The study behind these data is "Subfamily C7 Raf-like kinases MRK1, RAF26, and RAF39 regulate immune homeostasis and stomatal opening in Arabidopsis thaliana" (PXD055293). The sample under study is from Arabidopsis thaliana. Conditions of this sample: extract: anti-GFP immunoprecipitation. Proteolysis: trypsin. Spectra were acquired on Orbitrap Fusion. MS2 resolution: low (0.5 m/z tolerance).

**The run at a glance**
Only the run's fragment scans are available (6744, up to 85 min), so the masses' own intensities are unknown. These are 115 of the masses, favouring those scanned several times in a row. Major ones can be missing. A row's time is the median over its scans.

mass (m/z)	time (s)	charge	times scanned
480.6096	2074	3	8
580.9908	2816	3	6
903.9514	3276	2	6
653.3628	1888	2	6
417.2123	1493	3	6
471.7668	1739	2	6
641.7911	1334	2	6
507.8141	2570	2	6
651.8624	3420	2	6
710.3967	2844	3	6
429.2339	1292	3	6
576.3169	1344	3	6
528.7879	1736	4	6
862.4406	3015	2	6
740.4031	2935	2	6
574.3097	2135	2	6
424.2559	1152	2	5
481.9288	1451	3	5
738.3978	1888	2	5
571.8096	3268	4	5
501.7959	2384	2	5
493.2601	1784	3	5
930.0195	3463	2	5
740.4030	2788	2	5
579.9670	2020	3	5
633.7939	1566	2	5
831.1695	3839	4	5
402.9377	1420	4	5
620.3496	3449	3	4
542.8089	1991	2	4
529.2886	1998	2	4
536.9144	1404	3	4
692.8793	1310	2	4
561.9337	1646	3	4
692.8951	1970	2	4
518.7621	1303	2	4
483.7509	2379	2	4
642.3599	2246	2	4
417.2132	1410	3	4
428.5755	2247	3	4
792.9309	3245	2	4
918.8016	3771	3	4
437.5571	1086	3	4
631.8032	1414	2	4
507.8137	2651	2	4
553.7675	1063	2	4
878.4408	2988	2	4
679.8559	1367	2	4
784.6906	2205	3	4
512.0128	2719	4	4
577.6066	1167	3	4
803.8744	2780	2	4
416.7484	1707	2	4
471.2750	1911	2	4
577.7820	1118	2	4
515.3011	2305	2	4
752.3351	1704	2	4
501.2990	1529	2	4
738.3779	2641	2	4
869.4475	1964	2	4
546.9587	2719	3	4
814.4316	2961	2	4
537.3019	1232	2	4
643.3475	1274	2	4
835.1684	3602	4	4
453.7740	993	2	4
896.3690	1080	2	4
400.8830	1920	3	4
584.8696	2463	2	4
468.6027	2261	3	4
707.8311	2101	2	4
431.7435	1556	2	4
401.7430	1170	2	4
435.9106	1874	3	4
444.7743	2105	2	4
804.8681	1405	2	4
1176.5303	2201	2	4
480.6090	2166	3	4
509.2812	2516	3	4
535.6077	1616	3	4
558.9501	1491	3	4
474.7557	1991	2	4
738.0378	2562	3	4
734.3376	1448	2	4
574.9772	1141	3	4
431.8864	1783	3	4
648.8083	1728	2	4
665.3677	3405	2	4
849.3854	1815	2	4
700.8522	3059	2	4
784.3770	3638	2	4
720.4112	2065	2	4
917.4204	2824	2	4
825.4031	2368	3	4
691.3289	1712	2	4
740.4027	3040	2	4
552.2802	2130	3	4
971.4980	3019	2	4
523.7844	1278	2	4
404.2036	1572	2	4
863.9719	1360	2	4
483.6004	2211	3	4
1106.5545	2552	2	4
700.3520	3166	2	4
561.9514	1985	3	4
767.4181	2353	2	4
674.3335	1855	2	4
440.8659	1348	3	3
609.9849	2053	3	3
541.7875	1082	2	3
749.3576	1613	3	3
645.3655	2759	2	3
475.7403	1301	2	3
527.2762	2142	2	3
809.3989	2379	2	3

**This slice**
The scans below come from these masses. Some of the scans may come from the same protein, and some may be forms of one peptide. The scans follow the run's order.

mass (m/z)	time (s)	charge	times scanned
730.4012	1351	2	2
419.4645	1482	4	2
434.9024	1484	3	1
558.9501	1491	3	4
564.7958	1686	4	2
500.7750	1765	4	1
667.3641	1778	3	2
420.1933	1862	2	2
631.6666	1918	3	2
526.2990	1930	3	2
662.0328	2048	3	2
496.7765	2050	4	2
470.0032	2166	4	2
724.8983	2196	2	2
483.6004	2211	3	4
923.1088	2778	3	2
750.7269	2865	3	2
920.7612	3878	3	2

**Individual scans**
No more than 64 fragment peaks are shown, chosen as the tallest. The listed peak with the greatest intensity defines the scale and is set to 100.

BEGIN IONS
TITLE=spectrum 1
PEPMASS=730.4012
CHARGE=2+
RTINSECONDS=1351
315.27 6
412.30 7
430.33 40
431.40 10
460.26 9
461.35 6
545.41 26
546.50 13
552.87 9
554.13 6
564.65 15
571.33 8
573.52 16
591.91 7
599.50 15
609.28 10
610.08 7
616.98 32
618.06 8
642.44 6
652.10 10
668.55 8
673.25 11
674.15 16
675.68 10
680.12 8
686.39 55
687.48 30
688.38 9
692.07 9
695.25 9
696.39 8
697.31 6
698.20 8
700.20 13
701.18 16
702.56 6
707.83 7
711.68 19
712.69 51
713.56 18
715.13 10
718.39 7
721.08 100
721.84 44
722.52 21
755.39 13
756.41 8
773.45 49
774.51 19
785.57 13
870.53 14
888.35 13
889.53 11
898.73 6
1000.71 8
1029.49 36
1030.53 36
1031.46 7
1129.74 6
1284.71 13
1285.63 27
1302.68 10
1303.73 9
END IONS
Interpreted peaks:
430.33 → y3
545.41 → y4
773.45 → y6
888.35 → y7
573.52 → y9++
616.98 → y10++
571.33 → b5
686.39 → b6
785.57 → b7
1029.49 → b9
1284.71 → b11
412.30 → y3-H2O
755.39 → y6-H2O
721.08 → precursor-H2O++
431.40 → y3 M+1
687.48 → b6 M+1
774.51 → y6 M+1
Proposed peptide: LISKEDVEDVRR picked at isotope +1 - very strong, 99%

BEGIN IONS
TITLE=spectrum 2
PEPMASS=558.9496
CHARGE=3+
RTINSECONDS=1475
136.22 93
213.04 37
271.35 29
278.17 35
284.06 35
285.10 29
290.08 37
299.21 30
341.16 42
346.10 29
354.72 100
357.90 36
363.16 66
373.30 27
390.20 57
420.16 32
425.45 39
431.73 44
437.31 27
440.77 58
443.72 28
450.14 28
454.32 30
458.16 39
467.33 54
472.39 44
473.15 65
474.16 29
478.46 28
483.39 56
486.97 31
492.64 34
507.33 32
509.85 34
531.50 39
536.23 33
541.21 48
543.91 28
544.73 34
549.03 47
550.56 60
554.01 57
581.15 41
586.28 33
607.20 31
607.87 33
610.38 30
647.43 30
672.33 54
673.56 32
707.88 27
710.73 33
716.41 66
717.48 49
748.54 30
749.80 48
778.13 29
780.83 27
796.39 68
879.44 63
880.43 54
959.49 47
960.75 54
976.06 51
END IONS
Interpreted peaks:
284.06 → y2
341.16 → y3
454.32 → y4
716.41 → y6
879.44 → y7
299.21 → b5++
363.16 → b6++
796.39 → b7
959.49 → b8
437.31 → y4-NH3
Proposed peptide: RNPDNQAYYVLGHK - very strong, 99%

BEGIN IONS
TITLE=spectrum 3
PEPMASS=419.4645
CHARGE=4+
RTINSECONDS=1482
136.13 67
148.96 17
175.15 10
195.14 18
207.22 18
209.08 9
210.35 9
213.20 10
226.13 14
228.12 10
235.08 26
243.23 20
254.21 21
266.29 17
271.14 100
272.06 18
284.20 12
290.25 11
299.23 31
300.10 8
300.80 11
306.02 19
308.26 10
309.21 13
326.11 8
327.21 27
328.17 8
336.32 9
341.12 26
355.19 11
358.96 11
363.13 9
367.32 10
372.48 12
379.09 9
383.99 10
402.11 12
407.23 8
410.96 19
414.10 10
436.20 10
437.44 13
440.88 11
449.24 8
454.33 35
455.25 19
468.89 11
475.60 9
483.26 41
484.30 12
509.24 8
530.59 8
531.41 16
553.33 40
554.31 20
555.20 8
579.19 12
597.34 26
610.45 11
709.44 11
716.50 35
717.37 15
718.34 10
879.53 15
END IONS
Same neutral mass as scan 2, at another charge and at about the same time. The peaks in common include scan 2's b5++, y2, y3, y4, y6 and y7.
Interpreted peaks:
284.20 → y2
341.12 → y3
454.33 → y4
553.33 → y5
716.50 → y6
879.53 → y7
271.14 → b2
483.26 → b4
597.34 → b5
299.23 → b5++
243.23 → a2
136.13 → immonium Y
484.30 → b4 M+1
554.31 → y5 M+1
717.37 → y6 M+1
Proposed peptide: RNPDNQAYYVLGHK - very strong, 99%

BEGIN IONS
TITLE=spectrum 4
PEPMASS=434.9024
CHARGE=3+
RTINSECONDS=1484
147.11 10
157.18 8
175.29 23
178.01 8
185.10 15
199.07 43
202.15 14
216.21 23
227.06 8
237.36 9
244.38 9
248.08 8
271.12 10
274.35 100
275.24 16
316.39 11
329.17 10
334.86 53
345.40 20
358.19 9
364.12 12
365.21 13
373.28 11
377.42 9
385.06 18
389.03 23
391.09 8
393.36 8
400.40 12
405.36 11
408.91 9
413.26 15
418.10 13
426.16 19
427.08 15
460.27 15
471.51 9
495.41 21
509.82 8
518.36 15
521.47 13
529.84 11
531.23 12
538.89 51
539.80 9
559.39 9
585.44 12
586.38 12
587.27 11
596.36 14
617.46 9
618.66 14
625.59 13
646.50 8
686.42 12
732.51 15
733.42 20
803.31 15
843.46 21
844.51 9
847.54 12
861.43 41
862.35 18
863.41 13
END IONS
Interpreted peaks:
175.29 → y1
274.35 → y2
518.36 → y4
617.46 → y5
732.51 → y6
861.43 → y7
495.41 → y8++
538.89 → y9++
227.06 → b2
686.42 → b6
393.36 → b7++
157.18 → y1-H2O
334.86 → b6-H2O++
199.07 → a2
862.35 → y7 M+1
Proposed peptide: LISKEDVEDVR - very strong, 99%

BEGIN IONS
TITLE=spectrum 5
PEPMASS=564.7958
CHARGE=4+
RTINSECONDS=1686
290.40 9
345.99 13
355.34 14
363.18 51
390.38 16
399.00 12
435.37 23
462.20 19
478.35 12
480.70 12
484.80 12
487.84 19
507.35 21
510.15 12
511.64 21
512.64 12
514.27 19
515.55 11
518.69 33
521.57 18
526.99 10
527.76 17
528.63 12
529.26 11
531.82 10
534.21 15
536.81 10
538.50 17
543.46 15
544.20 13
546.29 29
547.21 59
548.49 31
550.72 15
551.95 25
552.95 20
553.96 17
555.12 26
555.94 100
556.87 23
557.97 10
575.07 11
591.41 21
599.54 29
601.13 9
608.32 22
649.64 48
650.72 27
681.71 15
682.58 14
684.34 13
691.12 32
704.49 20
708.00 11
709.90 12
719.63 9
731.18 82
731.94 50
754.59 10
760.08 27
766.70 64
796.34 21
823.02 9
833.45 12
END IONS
Interpreted peaks:
518.69 → y9++
649.64 → y11++
731.18 → y12++
766.70 → y13++
363.18 → b6++
796.34 → b7
Proposed peptide: RNPDNQAYYVLGHKTPNIR - moderate, 65% or another sequence or form - very weak, 35%

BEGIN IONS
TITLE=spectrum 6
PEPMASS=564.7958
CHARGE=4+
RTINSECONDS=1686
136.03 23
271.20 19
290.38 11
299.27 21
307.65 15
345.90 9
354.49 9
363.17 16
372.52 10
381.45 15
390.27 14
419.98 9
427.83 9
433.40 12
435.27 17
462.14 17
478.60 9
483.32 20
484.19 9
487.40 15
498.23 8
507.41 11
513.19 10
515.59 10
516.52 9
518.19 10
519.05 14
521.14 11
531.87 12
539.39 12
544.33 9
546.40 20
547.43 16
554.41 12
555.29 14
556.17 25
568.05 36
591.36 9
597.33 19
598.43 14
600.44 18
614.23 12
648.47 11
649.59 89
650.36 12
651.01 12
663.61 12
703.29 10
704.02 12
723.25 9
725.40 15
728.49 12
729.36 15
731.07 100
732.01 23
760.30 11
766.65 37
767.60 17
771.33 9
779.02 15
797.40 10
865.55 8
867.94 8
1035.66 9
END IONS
Against scan 3, this peptide measures about 581.33 Da heavier. Recurring here: scan 3's b2, b4, b5 and b5++. Shifted by that mass: scan 3's y2 to 865.55 (y7 here), y4 to 1035.66 (y9 here).
Interpreted peaks:
600.44 → y5
728.49 → y6
865.55 → y7
1035.66 → y9
568.05 → y10++
649.59 → y11++
731.07 → y12++
766.65 → y13++
271.20 → b2
483.32 → b4
597.33 → b5
299.27 → b5++
725.40 → b6
433.40 → y7++ or y11+++
484.19 → b4 M+1
Proposed peptide: RNPDNQAYYVLGHKTPNIR - very strong, 99%

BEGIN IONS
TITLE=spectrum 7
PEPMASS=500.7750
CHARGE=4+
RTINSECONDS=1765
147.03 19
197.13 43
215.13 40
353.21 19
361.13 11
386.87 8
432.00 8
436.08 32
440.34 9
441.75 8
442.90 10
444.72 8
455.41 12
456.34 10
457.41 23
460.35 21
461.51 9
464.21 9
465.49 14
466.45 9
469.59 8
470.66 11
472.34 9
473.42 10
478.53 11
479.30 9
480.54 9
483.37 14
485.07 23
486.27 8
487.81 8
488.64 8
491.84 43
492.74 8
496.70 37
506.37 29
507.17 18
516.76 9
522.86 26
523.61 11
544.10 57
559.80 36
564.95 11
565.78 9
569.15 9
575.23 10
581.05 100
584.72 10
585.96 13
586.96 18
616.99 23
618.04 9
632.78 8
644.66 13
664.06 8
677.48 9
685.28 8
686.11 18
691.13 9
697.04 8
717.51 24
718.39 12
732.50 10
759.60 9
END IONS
Interpreted peaks:
147.03 → y1
361.13 → y3
460.35 → y4
717.51 → y7
491.84 → y10++
616.99 → y12++
685.28 → y13++
544.10 → y15+++
353.21 → b3-H2O
215.13 → a2
496.70 → precursor-H2O++++
461.51 → y4 M+1
718.39 → y7 M+1
Proposed peptide: EIQIM[Oxidation]HHLAGHGSIVTIK - very strong, 98%

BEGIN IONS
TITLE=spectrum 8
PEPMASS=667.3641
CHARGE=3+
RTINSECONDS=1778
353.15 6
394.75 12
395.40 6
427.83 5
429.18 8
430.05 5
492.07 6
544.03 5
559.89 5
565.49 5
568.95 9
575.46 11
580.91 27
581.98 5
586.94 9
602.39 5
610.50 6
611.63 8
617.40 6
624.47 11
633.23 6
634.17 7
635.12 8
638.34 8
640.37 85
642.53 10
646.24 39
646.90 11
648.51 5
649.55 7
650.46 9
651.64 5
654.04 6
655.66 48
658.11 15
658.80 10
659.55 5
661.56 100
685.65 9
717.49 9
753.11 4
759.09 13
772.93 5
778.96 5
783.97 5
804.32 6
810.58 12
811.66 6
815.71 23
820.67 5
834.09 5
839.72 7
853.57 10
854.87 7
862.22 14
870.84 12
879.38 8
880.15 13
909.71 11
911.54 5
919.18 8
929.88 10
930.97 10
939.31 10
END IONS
Interpreted peaks:
717.49 → y7
911.54 → y9
685.65 → y13++
759.09 → y14++
815.71 → y15++
879.38 → y16++
586.94 → y16+++
624.47 → y17+++
642.53 → b11++
353.15 → b3-H2O
661.56 → precursor-H2O+++
Proposed peptide: EIQIM[Oxidation]HHLAGHGSIVTIK - very strong, 98%

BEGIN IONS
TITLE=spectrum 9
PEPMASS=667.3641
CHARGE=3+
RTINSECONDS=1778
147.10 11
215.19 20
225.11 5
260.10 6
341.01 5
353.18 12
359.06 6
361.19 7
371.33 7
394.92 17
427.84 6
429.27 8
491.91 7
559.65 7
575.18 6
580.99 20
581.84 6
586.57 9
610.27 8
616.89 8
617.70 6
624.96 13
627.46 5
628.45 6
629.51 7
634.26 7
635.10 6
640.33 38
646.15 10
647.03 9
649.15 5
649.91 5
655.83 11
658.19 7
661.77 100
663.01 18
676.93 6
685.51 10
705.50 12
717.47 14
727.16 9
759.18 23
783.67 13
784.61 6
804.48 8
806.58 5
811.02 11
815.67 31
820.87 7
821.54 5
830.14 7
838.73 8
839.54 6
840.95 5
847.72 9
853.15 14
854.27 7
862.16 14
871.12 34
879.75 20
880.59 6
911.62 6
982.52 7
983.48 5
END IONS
The same precursor as scan 8 and at about the same time. Shared peaks include that scan's y7, y9, y13++, y14++, y15++ and y16++.
Interpreted peaks:
147.10 → y1
260.10 → y2
361.19 → y3
717.47 → y7
911.62 → y9
982.52 → y10
491.91 → y10++
616.89 → y12++
685.51 → y13++
759.18 → y14++
815.67 → y15++
879.75 → y16++
371.33 → b3
871.12 → b16++
225.11 → b2-H2O
353.18 → b3-H2O
705.50 → b13-H2O++
862.16 → b16-H2O++
215.19 → a2
Proposed peptide: EIQIM[Oxidation]HHLAGHGSIVTIK - very strong, 99%

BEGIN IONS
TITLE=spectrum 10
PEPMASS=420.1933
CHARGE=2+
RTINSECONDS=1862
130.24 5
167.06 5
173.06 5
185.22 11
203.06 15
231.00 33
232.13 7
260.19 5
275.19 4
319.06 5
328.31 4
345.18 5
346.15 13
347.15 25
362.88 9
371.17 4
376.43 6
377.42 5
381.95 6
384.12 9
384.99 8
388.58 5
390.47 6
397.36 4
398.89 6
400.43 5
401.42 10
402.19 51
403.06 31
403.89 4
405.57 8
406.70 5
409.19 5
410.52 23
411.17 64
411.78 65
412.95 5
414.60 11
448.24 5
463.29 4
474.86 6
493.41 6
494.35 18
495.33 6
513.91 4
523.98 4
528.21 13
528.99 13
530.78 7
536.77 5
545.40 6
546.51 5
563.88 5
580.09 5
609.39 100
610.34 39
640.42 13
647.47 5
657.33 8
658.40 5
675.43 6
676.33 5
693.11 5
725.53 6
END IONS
Interpreted peaks:
260.19 → y2
347.15 → y3
494.35 → y4
609.39 → y5
362.88 → y6++
231.00 → b2
346.15 → b3
203.06 → a2
411.17 → precursor-H2O++
495.33 → y4 M+1
610.34 → y5 M+1
Proposed peptide: DDDFSLK - very strong, 98%

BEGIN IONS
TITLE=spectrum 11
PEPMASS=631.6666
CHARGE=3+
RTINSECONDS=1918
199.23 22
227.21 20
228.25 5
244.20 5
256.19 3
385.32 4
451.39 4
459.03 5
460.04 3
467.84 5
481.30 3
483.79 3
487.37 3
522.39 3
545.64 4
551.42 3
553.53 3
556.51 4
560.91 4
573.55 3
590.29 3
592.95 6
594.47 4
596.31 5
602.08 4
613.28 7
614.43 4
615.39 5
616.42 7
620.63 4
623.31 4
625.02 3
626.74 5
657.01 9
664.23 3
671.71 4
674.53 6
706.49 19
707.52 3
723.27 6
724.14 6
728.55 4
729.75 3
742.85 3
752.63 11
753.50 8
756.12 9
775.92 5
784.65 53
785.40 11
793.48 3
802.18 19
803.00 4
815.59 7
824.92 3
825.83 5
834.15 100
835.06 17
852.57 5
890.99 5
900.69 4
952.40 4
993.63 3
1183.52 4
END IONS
Interpreted peaks:
615.39 → y5
728.55 → y6
815.59 → y7
952.40 → y8
1183.52 → y10
657.01 → y11++
706.49 → y12++
756.12 → y13++
784.65 → y14++
834.15 → y15++
227.21 → b2
199.23 → a2
Proposed peptide: IIVGVVEAC[Carbamidomethyl]HSLGVM[Oxidation]HR - very strong, 98%

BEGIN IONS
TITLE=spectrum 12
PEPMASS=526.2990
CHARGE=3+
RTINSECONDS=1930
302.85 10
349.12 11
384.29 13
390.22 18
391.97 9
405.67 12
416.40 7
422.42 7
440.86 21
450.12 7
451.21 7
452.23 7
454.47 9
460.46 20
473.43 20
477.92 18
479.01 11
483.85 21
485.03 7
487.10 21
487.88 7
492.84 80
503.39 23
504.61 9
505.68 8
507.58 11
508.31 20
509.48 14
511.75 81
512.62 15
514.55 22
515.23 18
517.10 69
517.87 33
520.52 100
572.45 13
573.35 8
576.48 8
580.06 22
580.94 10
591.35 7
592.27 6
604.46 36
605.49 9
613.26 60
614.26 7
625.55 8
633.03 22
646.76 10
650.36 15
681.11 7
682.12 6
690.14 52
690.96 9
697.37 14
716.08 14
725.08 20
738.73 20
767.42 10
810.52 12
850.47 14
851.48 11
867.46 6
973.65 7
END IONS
Interpreted peaks:
390.22 → y3
503.39 → y4
604.46 → y5
302.85 → y5++
767.42 → y6
384.29 → y6++
440.86 → y7++
576.48 → y9++
633.03 → y10++
422.42 → y10+++
690.14 → y11++
738.73 → y12++
492.84 → y12+++
697.37 → b6
349.12 → b6++
810.52 → b7
405.67 → b7++
973.65 → b8
716.08 → b12++
681.11 → y11-H2O++
520.52 → precursor-H2O+++
605.49 → y5 M+1
Proposed peptide: TPNIRDIYTLSRK - weak, 50% or TPNIRDLYTLSRK - weak, 50%
These differ only by I and L, which have the same mass.

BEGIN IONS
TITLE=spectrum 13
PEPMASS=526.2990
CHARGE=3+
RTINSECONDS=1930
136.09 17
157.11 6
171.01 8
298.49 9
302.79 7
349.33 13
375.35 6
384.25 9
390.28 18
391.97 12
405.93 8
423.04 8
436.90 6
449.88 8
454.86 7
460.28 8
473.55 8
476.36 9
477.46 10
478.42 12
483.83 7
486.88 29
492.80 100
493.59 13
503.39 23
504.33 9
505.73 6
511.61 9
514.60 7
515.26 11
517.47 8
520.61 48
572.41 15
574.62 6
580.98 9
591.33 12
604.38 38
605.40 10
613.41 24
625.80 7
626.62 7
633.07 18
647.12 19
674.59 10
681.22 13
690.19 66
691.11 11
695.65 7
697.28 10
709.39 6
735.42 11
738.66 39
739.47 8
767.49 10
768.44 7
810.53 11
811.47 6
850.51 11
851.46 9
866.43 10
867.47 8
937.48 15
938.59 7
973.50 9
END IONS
Interpreted peaks:
390.28 → y3
503.39 → y4
604.38 → y5
302.79 → y5++
767.49 → y6
384.25 → y6++
633.07 → y10++
690.19 → y11++
738.66 → y12++
492.80 → y12+++
697.28 → b6
349.33 → b6++
810.53 → b7
405.93 → b7++
973.50 → b8
375.35 → y6-H2O++
478.42 → b8-H2O++
520.61 → precursor-H2O+++
136.09 → immonium Y
504.33 → y4 M+1
605.40 → y5 M+1
811.47 → b7 M+1
Proposed peptide: TPNIRDIYTLSRK - weak, 50% or TPNIRDLYTLSRK - weak, 50%
These differ only by I and L, which have the same mass.

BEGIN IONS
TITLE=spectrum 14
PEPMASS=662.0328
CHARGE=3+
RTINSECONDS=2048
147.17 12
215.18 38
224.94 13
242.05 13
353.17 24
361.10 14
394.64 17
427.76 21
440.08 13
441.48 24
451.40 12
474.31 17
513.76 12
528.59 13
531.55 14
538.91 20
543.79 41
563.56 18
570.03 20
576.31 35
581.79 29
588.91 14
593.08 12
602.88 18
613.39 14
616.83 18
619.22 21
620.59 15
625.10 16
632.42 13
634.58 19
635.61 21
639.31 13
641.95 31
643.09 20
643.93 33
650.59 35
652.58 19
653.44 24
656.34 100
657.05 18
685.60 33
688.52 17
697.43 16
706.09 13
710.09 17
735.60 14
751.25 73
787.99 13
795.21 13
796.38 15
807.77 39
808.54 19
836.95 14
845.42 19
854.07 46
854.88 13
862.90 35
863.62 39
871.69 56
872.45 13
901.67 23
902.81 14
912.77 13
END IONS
Relative to scan 8, this peptide measures about 15.99 Da lighter. Recurring here: that scan's y13++. Shifted by that mass, divided by the ion's charge: scan 8's b11++ to 634.58, y14++ to 751.25, y15++ to 807.77, y16++ to 871.69.
Interpreted peaks:
147.17 → y1
361.10 → y3
616.83 → y12++
685.60 → y13++
751.25 → y14++
807.77 → y15++
871.69 → y16++
634.58 → b11++
862.90 → b16++
215.18 → a2
656.34 → precursor-H2O+++
Proposed peptide: EIQIMHHLAGHGSIVTIK - very strong, 98%

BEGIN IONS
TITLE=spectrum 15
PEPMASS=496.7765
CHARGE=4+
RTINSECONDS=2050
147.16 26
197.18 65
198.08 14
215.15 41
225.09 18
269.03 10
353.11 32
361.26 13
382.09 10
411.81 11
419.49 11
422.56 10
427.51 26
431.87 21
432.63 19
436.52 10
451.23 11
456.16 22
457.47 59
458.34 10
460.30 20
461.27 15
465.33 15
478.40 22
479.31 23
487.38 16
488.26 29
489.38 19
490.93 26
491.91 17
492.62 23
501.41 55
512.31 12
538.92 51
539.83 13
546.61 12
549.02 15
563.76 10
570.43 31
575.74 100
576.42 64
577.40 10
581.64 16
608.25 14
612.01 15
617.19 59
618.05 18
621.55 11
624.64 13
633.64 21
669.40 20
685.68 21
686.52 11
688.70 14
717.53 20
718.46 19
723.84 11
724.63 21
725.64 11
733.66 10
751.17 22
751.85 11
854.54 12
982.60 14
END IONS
The same neutral mass as scan 14, at another charge and at about the same time. The peaks in common include that scan's y1, y3, y12++, y13++ and y14++.
Interpreted peaks:
147.16 → y1
361.26 → y3
460.30 → y4
717.53 → y7
854.54 → y8
982.60 → y10
617.19 → y12++
685.68 → y13++
457.47 → y13+++
751.17 → y14++
538.92 → y15+++
575.74 → b16+++
225.09 → b2-H2O
215.15 → a2
501.41 → y14+++ or b8++
Proposed peptide: EIQIMHHLAGHGSIVTIK - very strong, 99%

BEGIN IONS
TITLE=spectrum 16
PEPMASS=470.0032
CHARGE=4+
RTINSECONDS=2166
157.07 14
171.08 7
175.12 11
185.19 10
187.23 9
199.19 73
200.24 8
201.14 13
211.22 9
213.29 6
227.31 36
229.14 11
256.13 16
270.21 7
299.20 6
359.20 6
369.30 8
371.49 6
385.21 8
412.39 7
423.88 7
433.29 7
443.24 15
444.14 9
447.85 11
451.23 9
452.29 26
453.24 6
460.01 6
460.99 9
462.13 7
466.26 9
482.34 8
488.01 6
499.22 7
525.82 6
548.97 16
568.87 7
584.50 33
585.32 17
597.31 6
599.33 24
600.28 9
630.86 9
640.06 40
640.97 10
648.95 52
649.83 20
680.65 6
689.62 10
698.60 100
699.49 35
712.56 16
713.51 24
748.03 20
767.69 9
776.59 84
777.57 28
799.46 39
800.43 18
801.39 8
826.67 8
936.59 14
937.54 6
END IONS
Against scan 11, this peptide measures about 15.99 Da lighter. The peaks in common include that scan's b2. Shifted by that mass, divided by the ion's charge: scan 11's y5 to 599.33, y6 to 712.56, y7 to 799.46, y8 to 936.59, y11++ to 648.95.
Interpreted peaks:
175.12 → y1
443.24 → y3
599.33 → y5
712.56 → y6
799.46 → y7
936.59 → y8
548.97 → y9++
584.50 → y10++
648.95 → y11++
698.60 → y12++
748.03 → y13++
776.59 → y14++
227.31 → b2
482.34 → b5
640.06 → b12++
630.86 → b12-H2O++
199.19 → a2
600.28 → y5 M+1
800.43 → y7 M+1
937.54 → y8 M+1
Proposed peptide: IIVGVVEAC[Carbamidomethyl]HSLGVMHR - very strong, 99%

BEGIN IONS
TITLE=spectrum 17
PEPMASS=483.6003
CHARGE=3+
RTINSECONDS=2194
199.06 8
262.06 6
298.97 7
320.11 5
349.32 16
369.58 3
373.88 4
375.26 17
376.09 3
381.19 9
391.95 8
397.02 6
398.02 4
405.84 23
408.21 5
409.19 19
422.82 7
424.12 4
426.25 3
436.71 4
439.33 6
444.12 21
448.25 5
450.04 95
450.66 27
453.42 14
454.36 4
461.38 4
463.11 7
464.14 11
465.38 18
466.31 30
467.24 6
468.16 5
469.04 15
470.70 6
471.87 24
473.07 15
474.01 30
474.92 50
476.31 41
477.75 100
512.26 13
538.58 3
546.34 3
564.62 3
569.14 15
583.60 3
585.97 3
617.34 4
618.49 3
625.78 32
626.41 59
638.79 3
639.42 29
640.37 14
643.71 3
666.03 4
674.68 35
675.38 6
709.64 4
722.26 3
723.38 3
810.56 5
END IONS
Interpreted peaks:
262.06 → y2
375.26 → y3
476.31 → y4
639.42 → y5
512.26 → y8++
569.14 → y9++
625.78 → y10++
674.68 → y11++
450.04 → y11+++
199.06 → b2
426.25 → b4
349.32 → b6++
810.56 → b7
405.84 → b7++
408.21 → b4-H2O
409.19 → b4-NH3
477.75 → precursor-H2O+++
376.09 → y3 M+1
640.37 → y5 M+1
Proposed peptide: TPNIRDIYTLSR - weak, 50% or TPNIRDLYTLSR - weak, 50%
These differ only by I and L, which have the same mass.

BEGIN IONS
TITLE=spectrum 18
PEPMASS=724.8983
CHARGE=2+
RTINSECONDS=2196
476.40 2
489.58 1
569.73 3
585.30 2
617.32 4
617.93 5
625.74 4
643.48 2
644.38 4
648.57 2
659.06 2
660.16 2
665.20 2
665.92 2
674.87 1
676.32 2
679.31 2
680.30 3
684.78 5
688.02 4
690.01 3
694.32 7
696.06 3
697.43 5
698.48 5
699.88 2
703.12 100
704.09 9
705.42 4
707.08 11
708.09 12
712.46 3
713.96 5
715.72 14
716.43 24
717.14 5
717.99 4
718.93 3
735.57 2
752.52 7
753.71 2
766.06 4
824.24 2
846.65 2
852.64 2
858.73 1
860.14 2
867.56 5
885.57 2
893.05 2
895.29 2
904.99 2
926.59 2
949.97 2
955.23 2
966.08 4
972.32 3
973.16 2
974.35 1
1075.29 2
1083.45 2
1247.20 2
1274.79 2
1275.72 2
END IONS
Interpreted peaks:
752.52 → y6
867.56 → y7
697.43 → b6
1274.79 → b11
679.31 → b6-H2O
680.30 → b6-NH3
715.72 → precursor-H2O++
753.71 → y6 M+1
1275.72 → b11 M+1
Proposed peptide: TPNIRDIYTLSR - weak, 45% or TPNIRDLYTLSR - weak, 45%
These differ only by I and L, which have the same mass.

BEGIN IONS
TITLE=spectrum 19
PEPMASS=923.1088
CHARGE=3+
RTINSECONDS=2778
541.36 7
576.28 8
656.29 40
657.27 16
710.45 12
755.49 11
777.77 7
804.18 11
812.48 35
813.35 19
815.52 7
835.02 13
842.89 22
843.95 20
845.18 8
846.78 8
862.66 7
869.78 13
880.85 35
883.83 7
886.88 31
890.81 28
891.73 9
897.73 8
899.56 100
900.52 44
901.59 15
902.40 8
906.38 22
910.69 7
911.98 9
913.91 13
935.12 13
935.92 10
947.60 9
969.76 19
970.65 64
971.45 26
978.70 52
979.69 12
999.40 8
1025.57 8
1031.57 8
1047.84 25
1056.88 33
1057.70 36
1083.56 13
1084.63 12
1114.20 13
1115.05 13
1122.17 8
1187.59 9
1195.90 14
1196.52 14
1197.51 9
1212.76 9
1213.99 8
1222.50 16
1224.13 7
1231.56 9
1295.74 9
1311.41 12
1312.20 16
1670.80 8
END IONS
Interpreted peaks:
541.36 → y4
656.29 → y5
755.49 → y6
812.48 → y7
970.65 → y9
1083.56 → y10
1212.76 → y11
842.89 → b15++
935.12 → b17++
978.70 → b18++
1056.88 → b20++
1114.20 → b21++
1195.90 → b22++
1231.56 → b23++
890.81 → b16-H2O++
969.76 → b18-H2O++
1047.84 → b20-H2O++
899.56 → y8 or b16++
1311.41 → b24++ or y24-H2O++
657.27 → y5 M+1
813.35 → y7 M+1
Proposed peptide: KLGQGQFGTTYLC[Carbamidomethyl]TEIASGVDYAC[Carbamidomethyl]K - very strong, 99%

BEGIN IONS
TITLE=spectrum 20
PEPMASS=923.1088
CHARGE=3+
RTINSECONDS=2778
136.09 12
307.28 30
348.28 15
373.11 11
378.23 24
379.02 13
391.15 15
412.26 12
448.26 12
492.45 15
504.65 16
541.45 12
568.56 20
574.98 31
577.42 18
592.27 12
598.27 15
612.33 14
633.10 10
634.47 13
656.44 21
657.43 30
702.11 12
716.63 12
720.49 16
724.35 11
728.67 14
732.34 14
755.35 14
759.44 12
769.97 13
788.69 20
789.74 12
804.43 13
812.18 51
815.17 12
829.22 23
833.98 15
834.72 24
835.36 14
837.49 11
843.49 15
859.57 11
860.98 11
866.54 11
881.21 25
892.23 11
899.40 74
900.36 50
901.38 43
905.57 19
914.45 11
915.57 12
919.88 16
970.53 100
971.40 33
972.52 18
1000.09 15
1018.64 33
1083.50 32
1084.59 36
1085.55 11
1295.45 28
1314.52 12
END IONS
Same precursor as scan 19 and at about the same time. The peaks in common include scan 19's y4, y5, y6, y7, y9 and y10.
Interpreted peaks:
307.28 → y2
378.23 → y3
541.45 → y4
656.44 → y5
755.35 → y6
812.18 → y7
899.40 → y8
970.53 → y9
1083.50 → y10
657.43 → y12++
612.33 → b6
759.44 → b7
1018.64 → b10
833.98 → b15-H2O++
136.09 → immonium Y
900.36 → y8 M+1
971.40 → y9 M+1
Proposed peptide: KLGQGQFGTTYLC[Carbamidomethyl]TEIASGVDYAC[Carbamidomethyl]K - very strong, 99%

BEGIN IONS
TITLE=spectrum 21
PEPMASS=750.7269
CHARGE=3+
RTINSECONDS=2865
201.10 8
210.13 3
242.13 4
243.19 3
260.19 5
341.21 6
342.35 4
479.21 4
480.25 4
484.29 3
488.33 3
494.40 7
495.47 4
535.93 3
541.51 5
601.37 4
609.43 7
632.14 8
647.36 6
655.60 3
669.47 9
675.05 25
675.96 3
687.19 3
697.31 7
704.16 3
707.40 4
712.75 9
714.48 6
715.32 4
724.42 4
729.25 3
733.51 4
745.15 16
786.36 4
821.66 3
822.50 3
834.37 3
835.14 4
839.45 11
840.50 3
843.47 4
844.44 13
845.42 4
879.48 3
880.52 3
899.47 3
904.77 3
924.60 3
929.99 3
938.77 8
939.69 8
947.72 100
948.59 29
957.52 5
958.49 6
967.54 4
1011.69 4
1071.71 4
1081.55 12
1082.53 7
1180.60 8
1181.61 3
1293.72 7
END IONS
Compared with scan 10, this peptide measures about 1410.79 Da heavier. Recurring here: that scan's y2, y4 and y5.
Interpreted peaks:
260.19 → y2
494.40 → y4
609.43 → y5
724.42 → y6
839.45 → y7
967.54 → y8
484.29 → y8++
1081.55 → y9
541.51 → y9++
1180.60 → y10
1293.72 → y11
647.36 → y11++
704.16 → y12++
834.37 → y14++
947.72 → y16++
632.14 → y16+++
1011.69 → y17++
675.05 → y17+++
712.75 → y18+++
697.31 → b6
844.44 → b7
957.52 → b8
535.93 → b9++
707.40 → y6-NH3
201.10 → a2
745.15 → precursor-H2O+++
840.50 → y7 M+1
845.42 → b7 M+1
1082.53 → y9 M+1
1181.61 → y10 M+1
Proposed peptide: DLKPENFLLVNKDDDFSLK - very strong, 99%

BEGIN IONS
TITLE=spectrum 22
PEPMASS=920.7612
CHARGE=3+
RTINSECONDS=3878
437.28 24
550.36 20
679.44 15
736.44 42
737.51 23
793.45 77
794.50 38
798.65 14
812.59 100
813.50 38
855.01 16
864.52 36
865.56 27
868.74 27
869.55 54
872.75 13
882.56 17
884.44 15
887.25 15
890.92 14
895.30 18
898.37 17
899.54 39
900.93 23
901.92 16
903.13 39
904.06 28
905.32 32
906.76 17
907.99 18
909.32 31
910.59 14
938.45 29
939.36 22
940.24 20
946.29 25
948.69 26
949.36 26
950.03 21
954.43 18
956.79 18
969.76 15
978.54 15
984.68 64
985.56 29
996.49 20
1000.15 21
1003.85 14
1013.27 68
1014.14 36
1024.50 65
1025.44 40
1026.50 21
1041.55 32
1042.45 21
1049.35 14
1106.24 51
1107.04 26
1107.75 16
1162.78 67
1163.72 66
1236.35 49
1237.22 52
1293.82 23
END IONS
Interpreted peaks:
437.28 → y3
550.36 → y4
679.44 → y5
736.44 → y6
793.45 → y7
864.52 → y8
1024.50 → y9
899.54 → b8
812.59 → b14++
984.68 → b17++
1041.55 → b19++
1106.24 → b20++
1162.78 → b21++
1236.35 → b22++
1293.82 → b23++
1013.27 → y17++ or b18++
737.51 → y6 M+1
794.50 → y7 M+1
1025.44 → y9 M+1
Proposed peptide: GAYEDSLYVHIVM[Oxidation]ELC[Carbamidomethyl]AGGELFDR - very strong, 99%

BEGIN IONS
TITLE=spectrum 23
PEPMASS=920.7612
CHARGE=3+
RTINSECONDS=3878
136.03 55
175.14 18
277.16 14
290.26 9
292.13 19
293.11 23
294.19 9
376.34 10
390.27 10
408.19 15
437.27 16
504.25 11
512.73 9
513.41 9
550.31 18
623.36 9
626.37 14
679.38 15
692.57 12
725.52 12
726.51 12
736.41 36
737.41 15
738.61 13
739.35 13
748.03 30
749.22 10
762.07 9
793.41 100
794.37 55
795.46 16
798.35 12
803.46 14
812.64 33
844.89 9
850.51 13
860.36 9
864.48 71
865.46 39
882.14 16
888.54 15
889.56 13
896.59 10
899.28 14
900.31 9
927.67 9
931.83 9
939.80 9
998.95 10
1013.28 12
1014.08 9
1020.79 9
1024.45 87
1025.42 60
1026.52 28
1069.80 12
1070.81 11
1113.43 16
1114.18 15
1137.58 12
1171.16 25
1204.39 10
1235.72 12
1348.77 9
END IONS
Same precursor as scan 22 and at about the same time. Shared peaks include scan 22's b14++, y3, y4, y5, y6, y7, y8 and y9.
Interpreted peaks:
175.14 → y1
290.26 → y2
437.27 → y3
550.31 → y4
679.38 → y5
736.41 → y6
793.41 → y7
864.48 → y8
1024.45 → y9
512.73 → y9++
1137.58 → y10
882.14 → y15++
931.83 → y16++
1069.80 → y18++
292.13 → b3
623.36 → b6
899.28 → b8
748.03 → b13++
812.64 → b14++
803.46 → b14-H2O++
1013.28 → y17++ or b18++
136.03 → immonium Y
737.41 → y6 M+1
794.37 → y7 M+1
865.46 → y8 M+1
900.31 → b8 M+1
1025.42 → y9 M+1
Proposed peptide: GAYEDSLYVHIVM[Oxidation]ELC[Carbamidomethyl]AGGELFDR - very strong, 99%

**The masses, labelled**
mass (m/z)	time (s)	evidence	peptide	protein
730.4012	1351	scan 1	LISKEDVEDVRR picked at isotope +1	CPK5 (or a close relative)
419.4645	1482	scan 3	RNPDNQAYYVLGHK	CPK5
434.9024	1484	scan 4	LISKEDVEDVR	CPK5 (or a close relative)
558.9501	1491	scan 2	RNPDNQAYYVLGHK	CPK5
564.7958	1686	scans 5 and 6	RNPDNQAYYVLGHKTPNIR	CPK5
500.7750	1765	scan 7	EIQIM[Oxidation]HHLAGHGSIVTIK	CPK5
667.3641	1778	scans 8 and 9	EIQIM[Oxidation]HHLAGHGSIVTIK	CPK5
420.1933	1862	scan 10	DDDFSLK	CPK5 (or a close relative)
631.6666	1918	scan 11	IIVGVVEAC[Carbamidomethyl]HSLGVM[Oxidation]HR	CPK5 (or a close relative)
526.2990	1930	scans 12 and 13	TPNIRDIYTLSRK (I or L uncertain)	CPK5 (or a close relative)
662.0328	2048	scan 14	EIQIMHHLAGHGSIVTIK	CPK5
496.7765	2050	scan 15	EIQIMHHLAGHGSIVTIK	CPK5
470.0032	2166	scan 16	IIVGVVEAC[Carbamidomethyl]HSLGVMHR	CPK5 (or a close relative)
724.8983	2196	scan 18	TPNIRDIYTLSR (I or L uncertain)	CPK5 (or a close relative)
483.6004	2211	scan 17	TPNIRDIYTLSR (I or L uncertain)	CPK5 (or a close relative)
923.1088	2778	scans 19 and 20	KLGQGQFGTTYLC[Carbamidomethyl]TEIASGVDYAC[Carbamidomethyl]K	CPK5
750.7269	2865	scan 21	DLKPENFLLVNKDDDFSLK	CPK5 (or a close relative)
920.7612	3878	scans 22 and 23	GAYEDSLYVHIVM[Oxidation]ELC[Carbamidomethyl]AGGELFDR	CPK5

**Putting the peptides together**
- Scans 1, 2, 3, 4, 6, 7, 8, 9, 10, 11, 12, 13, 14, 15, 16, 17, 18, 19, 20, 21, 22 and 23: 12 peptides of Calcium-dependent protein kinase 5 (CPK5, Q38871). These scans cover residues 76-126, 133-186 and 204-239 of its 556 residues. 7 of the peptides could also come from a close relative. Scan 5 may belong here too.